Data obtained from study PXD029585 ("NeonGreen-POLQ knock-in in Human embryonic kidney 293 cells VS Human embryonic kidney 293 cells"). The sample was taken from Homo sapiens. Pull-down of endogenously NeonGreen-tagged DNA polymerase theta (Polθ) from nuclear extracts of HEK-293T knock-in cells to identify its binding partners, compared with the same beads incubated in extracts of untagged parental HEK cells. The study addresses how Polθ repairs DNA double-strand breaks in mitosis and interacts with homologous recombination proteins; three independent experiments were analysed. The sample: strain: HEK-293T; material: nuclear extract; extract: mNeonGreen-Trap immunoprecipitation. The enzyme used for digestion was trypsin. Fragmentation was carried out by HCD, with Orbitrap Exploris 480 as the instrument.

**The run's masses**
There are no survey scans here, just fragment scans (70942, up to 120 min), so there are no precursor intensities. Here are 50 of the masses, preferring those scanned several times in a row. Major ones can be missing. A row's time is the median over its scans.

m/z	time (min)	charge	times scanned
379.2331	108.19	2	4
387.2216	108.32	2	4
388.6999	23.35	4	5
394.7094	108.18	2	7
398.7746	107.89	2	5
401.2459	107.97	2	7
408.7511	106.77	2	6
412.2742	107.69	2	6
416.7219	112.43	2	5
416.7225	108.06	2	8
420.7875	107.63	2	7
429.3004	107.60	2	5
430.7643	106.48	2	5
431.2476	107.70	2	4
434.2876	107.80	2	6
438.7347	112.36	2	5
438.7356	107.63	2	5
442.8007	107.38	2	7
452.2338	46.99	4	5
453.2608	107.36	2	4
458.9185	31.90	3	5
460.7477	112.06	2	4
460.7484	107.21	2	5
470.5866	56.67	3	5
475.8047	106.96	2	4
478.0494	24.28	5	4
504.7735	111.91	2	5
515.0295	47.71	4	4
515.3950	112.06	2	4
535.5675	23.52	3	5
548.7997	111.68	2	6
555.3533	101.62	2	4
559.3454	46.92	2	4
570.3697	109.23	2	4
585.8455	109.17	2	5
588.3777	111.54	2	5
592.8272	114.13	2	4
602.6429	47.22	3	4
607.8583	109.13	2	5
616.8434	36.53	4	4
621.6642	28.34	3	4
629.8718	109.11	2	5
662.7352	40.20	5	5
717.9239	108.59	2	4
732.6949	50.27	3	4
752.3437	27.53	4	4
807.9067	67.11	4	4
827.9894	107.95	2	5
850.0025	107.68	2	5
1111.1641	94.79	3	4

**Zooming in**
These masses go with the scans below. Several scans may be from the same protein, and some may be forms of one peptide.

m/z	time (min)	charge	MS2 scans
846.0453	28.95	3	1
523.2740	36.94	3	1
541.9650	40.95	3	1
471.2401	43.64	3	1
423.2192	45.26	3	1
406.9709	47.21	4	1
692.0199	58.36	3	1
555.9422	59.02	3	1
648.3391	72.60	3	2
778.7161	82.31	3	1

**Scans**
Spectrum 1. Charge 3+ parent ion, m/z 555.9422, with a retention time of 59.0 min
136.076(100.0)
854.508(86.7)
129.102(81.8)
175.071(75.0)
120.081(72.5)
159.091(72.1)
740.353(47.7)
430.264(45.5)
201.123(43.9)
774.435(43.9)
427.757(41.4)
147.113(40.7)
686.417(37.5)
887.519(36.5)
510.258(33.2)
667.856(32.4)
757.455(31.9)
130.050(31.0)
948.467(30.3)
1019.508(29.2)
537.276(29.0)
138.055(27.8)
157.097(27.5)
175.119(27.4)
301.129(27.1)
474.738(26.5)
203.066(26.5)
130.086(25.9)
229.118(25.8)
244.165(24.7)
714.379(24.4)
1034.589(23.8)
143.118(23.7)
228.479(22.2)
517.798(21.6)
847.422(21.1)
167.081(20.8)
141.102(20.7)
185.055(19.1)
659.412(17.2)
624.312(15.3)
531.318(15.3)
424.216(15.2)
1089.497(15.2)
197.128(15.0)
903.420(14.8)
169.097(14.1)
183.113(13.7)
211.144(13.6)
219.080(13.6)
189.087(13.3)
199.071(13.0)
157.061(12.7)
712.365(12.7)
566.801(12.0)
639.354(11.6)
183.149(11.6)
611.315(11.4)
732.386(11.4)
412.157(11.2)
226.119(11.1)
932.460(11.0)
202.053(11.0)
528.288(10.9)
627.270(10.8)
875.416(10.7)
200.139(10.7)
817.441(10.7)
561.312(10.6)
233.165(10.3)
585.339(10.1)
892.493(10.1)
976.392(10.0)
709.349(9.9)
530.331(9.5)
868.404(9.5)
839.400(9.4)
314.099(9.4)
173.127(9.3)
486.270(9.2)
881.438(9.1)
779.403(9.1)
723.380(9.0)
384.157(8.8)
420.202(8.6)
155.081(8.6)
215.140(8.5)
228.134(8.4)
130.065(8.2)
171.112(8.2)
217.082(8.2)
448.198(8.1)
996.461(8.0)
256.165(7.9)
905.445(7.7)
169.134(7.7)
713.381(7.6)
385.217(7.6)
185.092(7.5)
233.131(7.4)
Fragment matches: 147.113 [y1]; 430.264 [y4]; 531.318 [y5]; 659.412 [y6]; 774.435 [y7]; 887.519 [y8]; 1034.589 [y9]; 517.798 [y9++]; 639.354 [y11++]; 667.856 [y12++]; 732.386 [y13++]; 203.066 [b2]; 129.102 [y1-H2O]; 130.086 [y1-NH3]; 723.380 [y13-H2O++]; 185.055 [b2-H2O]; 314.099 [b3-H2O]; 175.071 [a2]; 301.129 [internal-GGW]; 448.198 [internal-GGWF]; 120.081 [imm(F)]; 159.091 [imm(W)]
Shortlist:
1. DSEGGWFIDKTPSVK (0.99)
From: Nuclear valosin-containing protein-like (NVL, O15381)

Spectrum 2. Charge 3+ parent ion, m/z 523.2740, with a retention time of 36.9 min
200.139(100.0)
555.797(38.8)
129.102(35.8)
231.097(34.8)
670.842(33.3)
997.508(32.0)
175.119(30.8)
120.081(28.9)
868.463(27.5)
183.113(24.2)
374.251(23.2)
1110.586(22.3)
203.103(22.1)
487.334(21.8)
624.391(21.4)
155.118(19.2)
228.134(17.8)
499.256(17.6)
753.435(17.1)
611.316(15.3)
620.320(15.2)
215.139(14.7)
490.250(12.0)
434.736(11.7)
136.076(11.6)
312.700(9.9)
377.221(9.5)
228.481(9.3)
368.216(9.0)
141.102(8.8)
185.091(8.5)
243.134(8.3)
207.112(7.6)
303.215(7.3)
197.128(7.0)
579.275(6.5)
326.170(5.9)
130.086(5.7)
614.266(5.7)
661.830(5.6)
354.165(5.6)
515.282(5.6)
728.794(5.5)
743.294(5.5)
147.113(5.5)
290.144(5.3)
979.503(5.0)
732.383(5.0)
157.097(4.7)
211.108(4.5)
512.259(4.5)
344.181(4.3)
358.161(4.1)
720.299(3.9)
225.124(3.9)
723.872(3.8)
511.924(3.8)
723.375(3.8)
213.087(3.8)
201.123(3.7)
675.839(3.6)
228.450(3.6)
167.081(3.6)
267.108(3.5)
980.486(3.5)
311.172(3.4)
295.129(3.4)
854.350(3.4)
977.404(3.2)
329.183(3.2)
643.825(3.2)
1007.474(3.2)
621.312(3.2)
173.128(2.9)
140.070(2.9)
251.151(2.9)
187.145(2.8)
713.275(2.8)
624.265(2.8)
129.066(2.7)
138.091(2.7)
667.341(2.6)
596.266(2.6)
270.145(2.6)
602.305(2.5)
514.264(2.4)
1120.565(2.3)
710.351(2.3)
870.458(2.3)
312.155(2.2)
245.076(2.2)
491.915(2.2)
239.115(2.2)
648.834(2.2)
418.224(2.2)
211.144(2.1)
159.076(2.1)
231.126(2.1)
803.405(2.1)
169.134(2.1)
Fragment matches: 175.119 [y1]; 303.215 [y2]; 374.251 [y3]; 487.334 [y4]; 624.391 [y5]; 312.700 [y5++]; 753.435 [y6]; 377.221 [y6++]; 868.463 [y7]; 434.736 [y7++]; 997.508 [y8]; 499.256 [y8++]; 1110.586 [y9]; 555.797 [y9++]; 620.320 [y10++]; 670.842 [y11++]; 228.134 [b2]; 329.183 [b3]; 368.216 [y6-H2O++]; 979.503 [y8-H2O]; 980.486 [y8-NH3]; 490.250 [y8-H2O++]; 611.316 [y10-H2O++]; 211.108 [b2-NH3]; 311.172 [b3-H2O]; 312.155 [b3-NH3]; 200.139 [a2]; 187.145 [internal-LT-CO]; 197.128 [internal-LT-H2O]; 203.103 [internal-TE-CO]; 213.087 [internal-TE-H2O]; 215.139 [internal-LT]; 225.124 [internal-EL-H2O]; 231.097 [internal-TE]; 239.115 [internal-EH-CO]; 243.134 [internal-EL]; 245.076 [internal-ED]; 251.151 [internal-HL]; 267.108 [internal-EH]; 326.170 [internal-LTE-H2O]; 344.181 [internal-LTE]; 358.161 [internal-LED]
Shortlist:
1. NLTELEDEHLAKR (0.99)
From: Nuclear valosin-containing protein-like (NVL, O15381)

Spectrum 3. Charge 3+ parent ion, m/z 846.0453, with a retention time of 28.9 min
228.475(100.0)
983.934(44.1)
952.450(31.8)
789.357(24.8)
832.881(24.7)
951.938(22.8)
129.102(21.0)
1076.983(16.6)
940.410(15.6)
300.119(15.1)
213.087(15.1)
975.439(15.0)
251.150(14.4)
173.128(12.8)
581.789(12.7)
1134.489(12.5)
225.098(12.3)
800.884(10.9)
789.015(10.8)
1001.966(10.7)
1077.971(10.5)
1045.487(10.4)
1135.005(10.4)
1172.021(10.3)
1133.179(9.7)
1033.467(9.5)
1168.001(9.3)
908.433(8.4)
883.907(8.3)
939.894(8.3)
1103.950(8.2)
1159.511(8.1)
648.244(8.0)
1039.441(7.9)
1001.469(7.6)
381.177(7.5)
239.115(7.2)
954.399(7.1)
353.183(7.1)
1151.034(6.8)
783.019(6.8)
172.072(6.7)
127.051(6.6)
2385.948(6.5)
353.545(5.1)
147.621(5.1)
Fragment matches: 581.789 [y10++]; 832.881 [y14++]; 940.410 [y16++]; 983.934 [y17++]; 1033.467 [y18++]; 1076.983 [y19++]; 1134.489 [y20++]; 789.015 [y21+++]; 172.072 [b2]; 951.938 [y17-CH4SO++]; 975.439 [y17-NH3++]; 1001.469 [y18-CH4SO++]; 1001.966 [y18-CH4SO++ M+1]
Shortlist:
1. GNPDSVSNTPEM[Oxidation]EQRETTSSTPR (0.90)
From: Nuclear valosin-containing protein-like (NVL, O15381)

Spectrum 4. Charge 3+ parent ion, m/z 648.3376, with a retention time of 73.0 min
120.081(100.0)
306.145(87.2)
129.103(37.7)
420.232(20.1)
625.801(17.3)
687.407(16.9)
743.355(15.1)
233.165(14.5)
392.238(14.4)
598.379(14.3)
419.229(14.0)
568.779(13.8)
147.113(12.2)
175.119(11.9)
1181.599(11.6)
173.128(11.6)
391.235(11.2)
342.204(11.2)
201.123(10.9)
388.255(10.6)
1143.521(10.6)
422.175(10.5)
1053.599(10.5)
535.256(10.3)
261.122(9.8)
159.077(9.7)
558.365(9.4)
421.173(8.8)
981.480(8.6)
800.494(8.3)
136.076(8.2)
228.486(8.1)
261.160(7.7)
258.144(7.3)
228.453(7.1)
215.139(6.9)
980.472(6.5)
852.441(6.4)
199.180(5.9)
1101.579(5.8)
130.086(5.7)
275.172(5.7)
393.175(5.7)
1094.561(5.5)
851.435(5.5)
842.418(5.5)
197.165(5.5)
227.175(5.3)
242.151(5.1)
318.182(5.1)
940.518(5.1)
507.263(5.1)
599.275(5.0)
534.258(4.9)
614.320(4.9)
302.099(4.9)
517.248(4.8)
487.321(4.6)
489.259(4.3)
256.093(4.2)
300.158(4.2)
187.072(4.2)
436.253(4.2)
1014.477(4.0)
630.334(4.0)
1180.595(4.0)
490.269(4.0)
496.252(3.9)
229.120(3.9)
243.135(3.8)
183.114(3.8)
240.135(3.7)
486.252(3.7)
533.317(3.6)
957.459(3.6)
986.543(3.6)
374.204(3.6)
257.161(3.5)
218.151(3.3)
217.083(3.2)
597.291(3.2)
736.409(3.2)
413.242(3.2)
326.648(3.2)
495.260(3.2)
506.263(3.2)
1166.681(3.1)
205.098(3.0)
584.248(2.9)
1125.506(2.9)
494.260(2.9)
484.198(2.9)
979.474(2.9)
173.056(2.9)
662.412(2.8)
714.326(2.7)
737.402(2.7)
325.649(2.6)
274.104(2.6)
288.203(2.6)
Fragment matches: 147.113 [y1]; 275.172 [y2]; 388.255 [y3]; 487.321 [y4]; 558.365 [y5]; 687.407 [y6]; 800.494 [y7]; 986.543 [y9]; 1101.579 [y10]; 258.144 [b2]; 486.252 [b4]; 614.320 [b5]; 743.355 [b6]; 842.418 [b7]; 957.459 [b8]; 1014.477 [b9]; 1143.521 [b10]; 129.103 [y1-H2O]; 130.086 [y1-NH3]; 257.161 [y2-H2O]; 392.238 [y7-NH3++]; 240.135 [b2-H2O]; 597.291 [b5-NH3]; 1125.506 [b10-H2O]
Shortlist:
1. KEDLQEVDGEIEAVLQK (0.99)
From: Nuclear valosin-containing protein-like (NVL, O15381)

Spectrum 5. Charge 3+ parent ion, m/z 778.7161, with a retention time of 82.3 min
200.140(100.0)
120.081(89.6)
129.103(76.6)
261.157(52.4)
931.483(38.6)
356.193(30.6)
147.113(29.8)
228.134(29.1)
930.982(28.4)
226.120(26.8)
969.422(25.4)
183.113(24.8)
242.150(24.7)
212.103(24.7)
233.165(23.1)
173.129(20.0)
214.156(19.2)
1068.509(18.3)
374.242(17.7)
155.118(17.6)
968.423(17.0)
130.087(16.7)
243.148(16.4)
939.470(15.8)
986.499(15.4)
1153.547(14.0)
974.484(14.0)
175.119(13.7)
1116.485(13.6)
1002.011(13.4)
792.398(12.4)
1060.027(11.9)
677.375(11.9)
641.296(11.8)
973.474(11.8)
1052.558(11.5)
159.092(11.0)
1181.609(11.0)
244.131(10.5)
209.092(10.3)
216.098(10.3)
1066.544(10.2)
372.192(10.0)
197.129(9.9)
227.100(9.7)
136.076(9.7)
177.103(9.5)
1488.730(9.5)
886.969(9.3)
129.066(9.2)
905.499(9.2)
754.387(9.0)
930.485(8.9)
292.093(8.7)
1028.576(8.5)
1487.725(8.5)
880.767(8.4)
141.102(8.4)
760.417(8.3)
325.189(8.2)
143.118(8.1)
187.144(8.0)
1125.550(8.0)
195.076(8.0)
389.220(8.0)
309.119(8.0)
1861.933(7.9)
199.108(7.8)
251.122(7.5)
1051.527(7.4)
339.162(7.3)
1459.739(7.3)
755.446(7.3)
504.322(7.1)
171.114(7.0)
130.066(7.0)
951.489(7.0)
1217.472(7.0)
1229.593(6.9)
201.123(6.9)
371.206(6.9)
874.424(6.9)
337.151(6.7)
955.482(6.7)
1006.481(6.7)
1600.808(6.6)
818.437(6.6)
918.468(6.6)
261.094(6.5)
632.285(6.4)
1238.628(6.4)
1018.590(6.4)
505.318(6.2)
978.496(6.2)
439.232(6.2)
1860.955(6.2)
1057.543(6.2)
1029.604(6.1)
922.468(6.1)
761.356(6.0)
Fragment matches: 175.119 [y1]; 677.375 [y5]; 792.398 [y6]; 939.470 [y7]; 1068.509 [y8]; 1060.027 [y17++]; 216.098 [b2]; 1006.481 [b9]; 1153.547 [b10]; 1125.550 [a10]; 120.081 [imm(F)]; 136.076 [imm(Y)]
Shortlist:
1. TNTAVRPYCFIEFDNFIQR (0.90)
From: Vesicle-trafficking protein SEC22a (SEC22A, Q96IW7)

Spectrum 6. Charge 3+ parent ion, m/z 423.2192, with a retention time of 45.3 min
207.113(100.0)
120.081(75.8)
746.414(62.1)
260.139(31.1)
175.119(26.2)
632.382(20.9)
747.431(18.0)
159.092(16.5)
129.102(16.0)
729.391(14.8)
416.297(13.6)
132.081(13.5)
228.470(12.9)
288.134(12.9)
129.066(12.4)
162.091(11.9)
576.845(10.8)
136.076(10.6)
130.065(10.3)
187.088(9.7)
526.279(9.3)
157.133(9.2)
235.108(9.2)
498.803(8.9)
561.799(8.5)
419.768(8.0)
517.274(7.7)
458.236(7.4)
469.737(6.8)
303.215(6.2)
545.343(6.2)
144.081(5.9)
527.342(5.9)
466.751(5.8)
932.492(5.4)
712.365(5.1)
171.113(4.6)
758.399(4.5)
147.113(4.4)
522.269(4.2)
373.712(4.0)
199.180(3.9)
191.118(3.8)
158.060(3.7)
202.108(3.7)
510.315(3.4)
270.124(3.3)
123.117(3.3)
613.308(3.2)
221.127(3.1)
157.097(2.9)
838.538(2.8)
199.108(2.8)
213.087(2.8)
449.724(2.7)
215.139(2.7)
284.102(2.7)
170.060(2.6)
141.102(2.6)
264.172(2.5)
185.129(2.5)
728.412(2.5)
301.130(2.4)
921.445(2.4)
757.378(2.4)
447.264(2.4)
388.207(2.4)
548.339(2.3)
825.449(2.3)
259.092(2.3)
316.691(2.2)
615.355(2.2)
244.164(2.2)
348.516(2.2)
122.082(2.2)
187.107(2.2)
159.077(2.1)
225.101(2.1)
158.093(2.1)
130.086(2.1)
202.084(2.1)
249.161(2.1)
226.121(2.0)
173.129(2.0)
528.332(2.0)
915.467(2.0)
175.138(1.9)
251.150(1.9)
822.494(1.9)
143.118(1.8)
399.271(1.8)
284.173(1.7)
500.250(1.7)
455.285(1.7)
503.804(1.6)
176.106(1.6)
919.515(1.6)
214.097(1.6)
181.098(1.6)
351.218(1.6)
Fragment matches: 175.119 [y1]; 303.215 [y2]; 416.297 [y3]; 545.343 [y4]; 632.382 [y5]; 316.691 [y5++]; 746.414 [y6]; 373.712 [y6++]; 932.492 [y7]; 466.751 [y7++]; 517.274 [y8++]; 235.108 [b2]; 158.093 [y1-NH3]; 399.271 [y3-NH3]; 264.172 [y4-H2O++]; 615.355 [y5-NH3]; 728.412 [y6-H2O]; 729.391 [y6-NH3]; 915.467 [y7-NH3]; 458.236 [y7-NH3++]; 207.113 [a2]; 202.084 [internal-NS]; 260.139 [internal-TW-CO]; 270.124 [internal-TW-H2O]; 288.134 [internal-TW]; 301.130 [internal-WN]; 120.081 [imm(F)]; 159.092 [imm(W)]
Shortlist:
1. SFTWNSELKR (0.99)
From: Zinc finger protein 174 (ZNF174, Q15697)

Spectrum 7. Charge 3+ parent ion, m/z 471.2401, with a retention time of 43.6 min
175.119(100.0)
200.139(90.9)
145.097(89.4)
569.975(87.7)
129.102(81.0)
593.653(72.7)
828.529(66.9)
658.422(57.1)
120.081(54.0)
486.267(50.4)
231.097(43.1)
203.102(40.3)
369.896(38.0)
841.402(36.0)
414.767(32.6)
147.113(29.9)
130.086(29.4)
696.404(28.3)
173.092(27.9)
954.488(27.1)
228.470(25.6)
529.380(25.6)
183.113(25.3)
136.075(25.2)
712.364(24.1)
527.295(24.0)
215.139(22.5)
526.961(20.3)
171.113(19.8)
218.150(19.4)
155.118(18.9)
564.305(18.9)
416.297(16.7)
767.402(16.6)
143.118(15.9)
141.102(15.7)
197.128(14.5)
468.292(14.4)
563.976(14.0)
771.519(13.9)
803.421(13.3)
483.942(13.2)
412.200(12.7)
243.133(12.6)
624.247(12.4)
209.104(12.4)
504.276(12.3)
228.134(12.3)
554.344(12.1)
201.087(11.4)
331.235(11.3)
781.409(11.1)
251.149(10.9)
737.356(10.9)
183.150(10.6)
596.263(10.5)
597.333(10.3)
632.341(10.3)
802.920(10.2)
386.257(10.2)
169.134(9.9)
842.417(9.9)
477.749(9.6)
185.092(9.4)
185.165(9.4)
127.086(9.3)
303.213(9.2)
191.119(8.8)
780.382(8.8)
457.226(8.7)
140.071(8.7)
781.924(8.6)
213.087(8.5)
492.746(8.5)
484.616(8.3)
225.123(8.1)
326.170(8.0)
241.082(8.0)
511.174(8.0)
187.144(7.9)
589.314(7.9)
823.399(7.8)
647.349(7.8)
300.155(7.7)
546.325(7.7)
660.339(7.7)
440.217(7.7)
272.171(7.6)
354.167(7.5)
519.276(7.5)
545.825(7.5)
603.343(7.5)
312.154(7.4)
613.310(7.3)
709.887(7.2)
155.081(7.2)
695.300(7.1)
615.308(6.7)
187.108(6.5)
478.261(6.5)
Against scan 2, this peptide measures about 156.10 Da lighter. Recurring here: scan 2's b2. Shifted by that mass: scan 2's y2 to 147.113 (y1 here), y3 to 218.150 (y2 here), y4 to 331.235 (y3 here), y5 to 468.292 (y4 here), y6 to 597.333 (y5 here).
Fragment matches: 147.113 [y1]; 218.150 [y2]; 331.235 [y3]; 468.292 [y4]; 597.333 [y5]; 712.364 [y6]; 841.402 [y7]; 954.488 [y8]; 477.749 [y8++]; 228.134 [b2]; 129.102 [y1-H2O]; 130.086 [y1-NH3]; 823.399 [y7-H2O]; 412.200 [y7-H2O++]; 312.154 [b3-NH3]; 440.217 [b4-H2O]; 200.139 [a2]
Shortlist:
1. NLTELEDEHLAK (0.99)
From: Nuclear valosin-containing protein-like (NVL, O15381)

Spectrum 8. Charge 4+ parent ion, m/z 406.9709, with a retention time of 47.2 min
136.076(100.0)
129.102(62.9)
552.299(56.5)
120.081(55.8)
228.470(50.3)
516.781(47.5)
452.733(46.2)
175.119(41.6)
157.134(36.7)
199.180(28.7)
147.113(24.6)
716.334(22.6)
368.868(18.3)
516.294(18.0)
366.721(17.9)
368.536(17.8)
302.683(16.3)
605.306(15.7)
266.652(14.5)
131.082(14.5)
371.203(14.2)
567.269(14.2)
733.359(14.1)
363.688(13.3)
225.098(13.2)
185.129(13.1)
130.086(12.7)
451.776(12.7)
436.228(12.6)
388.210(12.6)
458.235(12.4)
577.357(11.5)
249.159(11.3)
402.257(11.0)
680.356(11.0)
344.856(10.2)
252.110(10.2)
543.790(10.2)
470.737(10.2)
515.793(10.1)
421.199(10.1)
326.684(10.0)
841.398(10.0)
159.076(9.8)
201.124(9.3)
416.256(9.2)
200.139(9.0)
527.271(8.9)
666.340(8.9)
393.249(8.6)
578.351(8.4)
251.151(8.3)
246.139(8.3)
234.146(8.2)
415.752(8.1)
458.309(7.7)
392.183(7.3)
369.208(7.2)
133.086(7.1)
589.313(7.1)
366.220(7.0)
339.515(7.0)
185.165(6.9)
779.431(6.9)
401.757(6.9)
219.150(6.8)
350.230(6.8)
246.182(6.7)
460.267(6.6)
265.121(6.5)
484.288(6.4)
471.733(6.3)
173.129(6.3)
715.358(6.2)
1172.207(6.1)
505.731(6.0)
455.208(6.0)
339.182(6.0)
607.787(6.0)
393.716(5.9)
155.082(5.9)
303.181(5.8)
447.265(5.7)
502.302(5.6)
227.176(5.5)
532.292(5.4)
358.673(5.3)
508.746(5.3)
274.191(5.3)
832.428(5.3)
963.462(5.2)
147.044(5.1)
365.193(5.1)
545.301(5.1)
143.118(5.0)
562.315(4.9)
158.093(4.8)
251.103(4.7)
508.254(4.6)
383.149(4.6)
Fragment matches: 147.113 [y1]; 234.146 [y2]; 371.203 [y3]; 458.235 [y4]; 605.306 [y5]; 733.359 [y6]; 832.428 [y7]; 963.462 [y8]; 607.787 [y10++]; 227.176 [b2]; 129.102 [y1-H2O]; 130.086 [y1-NH3]; 715.358 [y6-H2O]; 716.334 [y6-NH3]; 358.673 [y6-NH3++]; 388.210 [b7-H2O++]; 199.180 [a2]; 120.081 [imm(F)]
Shortlist:
1. ILALHNMVQFSHSK (0.99)
From: Zinc finger transcription factor Trps1 (TRPS1, Q9UHF7)

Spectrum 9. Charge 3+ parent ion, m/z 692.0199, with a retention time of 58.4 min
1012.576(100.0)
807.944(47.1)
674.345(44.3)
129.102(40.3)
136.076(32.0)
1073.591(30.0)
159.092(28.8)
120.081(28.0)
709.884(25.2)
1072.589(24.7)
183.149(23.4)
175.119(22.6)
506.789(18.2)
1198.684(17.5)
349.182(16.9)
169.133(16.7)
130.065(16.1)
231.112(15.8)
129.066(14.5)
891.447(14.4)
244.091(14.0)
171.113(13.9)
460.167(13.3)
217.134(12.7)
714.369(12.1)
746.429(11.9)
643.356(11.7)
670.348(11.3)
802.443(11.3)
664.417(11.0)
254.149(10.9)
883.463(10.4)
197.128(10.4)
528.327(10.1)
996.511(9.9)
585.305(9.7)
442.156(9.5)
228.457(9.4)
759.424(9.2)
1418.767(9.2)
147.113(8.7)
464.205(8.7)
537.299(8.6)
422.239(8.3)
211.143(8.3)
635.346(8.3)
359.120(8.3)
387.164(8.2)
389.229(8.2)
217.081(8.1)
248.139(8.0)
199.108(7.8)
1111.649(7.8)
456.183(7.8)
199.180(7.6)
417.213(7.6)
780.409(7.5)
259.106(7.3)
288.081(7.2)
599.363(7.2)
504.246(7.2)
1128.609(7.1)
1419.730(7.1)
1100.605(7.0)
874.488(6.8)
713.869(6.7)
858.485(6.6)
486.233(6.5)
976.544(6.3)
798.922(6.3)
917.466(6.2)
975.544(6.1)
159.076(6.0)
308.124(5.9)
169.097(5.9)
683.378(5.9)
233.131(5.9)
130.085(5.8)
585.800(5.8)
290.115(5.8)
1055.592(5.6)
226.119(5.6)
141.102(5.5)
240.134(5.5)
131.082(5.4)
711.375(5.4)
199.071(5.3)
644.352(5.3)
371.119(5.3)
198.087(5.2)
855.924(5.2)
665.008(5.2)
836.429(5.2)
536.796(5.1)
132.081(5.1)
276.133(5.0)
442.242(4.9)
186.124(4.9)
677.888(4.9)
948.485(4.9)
Fragment matches: 175.119 [y1]; 349.182 [y3]; 464.205 [y4]; 674.345 [y6]; 802.443 [y7]; 1012.576 [y9]; 506.789 [y9++]; 1111.649 [y10]; 1198.684 [y11]; 1418.767 [y13]; 709.884 [y13++]; 759.424 [y14++]; 807.944 [y15++]; 129.066 [b2]; 244.091 [b3]; 359.120 [b4]; 460.167 [b5]; 442.156 [b5-H2O]; 254.149 [internal-PVG]; 288.081 [internal-GDD]; 290.115 [internal-GYS-H2O]; 308.124 [internal-GYS]; 417.213 [internal-PVGY]; 504.246 [internal-PVGYS]; 136.076 [imm(Y)]
Shortlist:
1. AGDDTPVGYSVPIKPLDSSR (0.99)
From: Zinc finger transcription factor Trps1 (TRPS1, Q9UHF7)

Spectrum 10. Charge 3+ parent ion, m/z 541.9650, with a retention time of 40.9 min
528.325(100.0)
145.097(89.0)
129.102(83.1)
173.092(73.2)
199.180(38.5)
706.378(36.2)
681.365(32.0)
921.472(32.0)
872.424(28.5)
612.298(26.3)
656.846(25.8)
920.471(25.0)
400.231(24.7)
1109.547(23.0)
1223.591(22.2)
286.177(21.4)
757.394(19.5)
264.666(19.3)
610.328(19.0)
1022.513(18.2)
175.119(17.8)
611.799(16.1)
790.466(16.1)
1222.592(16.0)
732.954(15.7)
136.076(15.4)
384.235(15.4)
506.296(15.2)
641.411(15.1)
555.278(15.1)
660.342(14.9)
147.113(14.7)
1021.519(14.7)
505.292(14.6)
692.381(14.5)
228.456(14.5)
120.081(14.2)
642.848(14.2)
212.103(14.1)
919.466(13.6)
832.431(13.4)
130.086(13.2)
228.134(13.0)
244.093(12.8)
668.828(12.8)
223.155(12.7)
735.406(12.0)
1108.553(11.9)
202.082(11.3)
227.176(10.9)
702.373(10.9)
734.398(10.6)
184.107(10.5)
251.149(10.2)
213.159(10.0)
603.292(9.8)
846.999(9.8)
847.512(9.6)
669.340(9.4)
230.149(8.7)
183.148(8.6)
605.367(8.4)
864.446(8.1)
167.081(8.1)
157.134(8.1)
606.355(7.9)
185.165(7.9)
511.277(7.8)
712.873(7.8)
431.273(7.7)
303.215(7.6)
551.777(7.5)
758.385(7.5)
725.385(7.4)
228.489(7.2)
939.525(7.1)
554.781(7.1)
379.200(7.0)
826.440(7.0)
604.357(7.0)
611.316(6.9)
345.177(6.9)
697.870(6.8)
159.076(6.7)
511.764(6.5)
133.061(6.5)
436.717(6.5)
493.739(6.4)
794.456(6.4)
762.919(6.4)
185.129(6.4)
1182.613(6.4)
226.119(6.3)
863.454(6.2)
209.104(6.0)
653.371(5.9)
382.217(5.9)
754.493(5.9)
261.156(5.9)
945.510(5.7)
Fragment matches: 147.113 [y1]; 261.156 [y2]; 702.373 [y6]; 734.398 [y13++]; 384.235 [b3]; 610.328 [b5]; 681.365 [b6]; 794.456 [b7]; 129.102 [y1-H2O]; 130.086 [y1-NH3]; 669.340 [y12-NH3++]; 725.385 [y13-H2O++]; 184.107 [b3-NH3++]; 653.371 [a6]
Shortlist:
1. RLNPEALQAEQLNK (0.90)
From: Zinc finger transcription factor Trps1 (TRPS1, Q9UHF7)
Probable co-eluting peptide: TKDQLDSTGRPLVILPQRK, charge 4, m/z 542.07; its peaks: 230.149 [b2]; 303.215 [y2]; 345.177 [b3]; 431.273 [y3]; 528.325 [y4]; 641.411 [y5]; 754.493 [y6]

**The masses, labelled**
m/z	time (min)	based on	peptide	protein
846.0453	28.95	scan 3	GNPDSVSNTPEM[Oxidation]EQRETTSSTPR	NVL
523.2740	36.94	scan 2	NLTELEDEHLAKR	NVL
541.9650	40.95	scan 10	RLNPEALQAEQLNK	TRPS1
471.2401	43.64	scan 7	NLTELEDEHLAK	NVL
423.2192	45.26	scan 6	SFTWNSELKR	ZNF174
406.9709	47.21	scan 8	ILALHNMVQFSHSK	TRPS1
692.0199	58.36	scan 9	AGDDTPVGYSVPIKPLDSSR	TRPS1
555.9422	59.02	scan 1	DSEGGWFIDKTPSVK	NVL
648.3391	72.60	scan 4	KEDLQEVDGEIEAVLQK	NVL
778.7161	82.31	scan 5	TNTAVRPYCFIEFDNFIQR	SEC22A

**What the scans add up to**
- Scans 1, 2, 3, 4 and 7: 5 peptides of Nuclear valosin-containing protein-like (NVL, O15381). These scans cover residues 74-86, 130-152, 168-182 and 232-248 of its 856 residues.
- Scans 8, 9 and 10: 3 peptides of Zinc finger transcription factor Trps1 (TRPS1, Q9UHF7). These scans cover residues 264-277, 405-424 and 952-965 of its 1281 residues.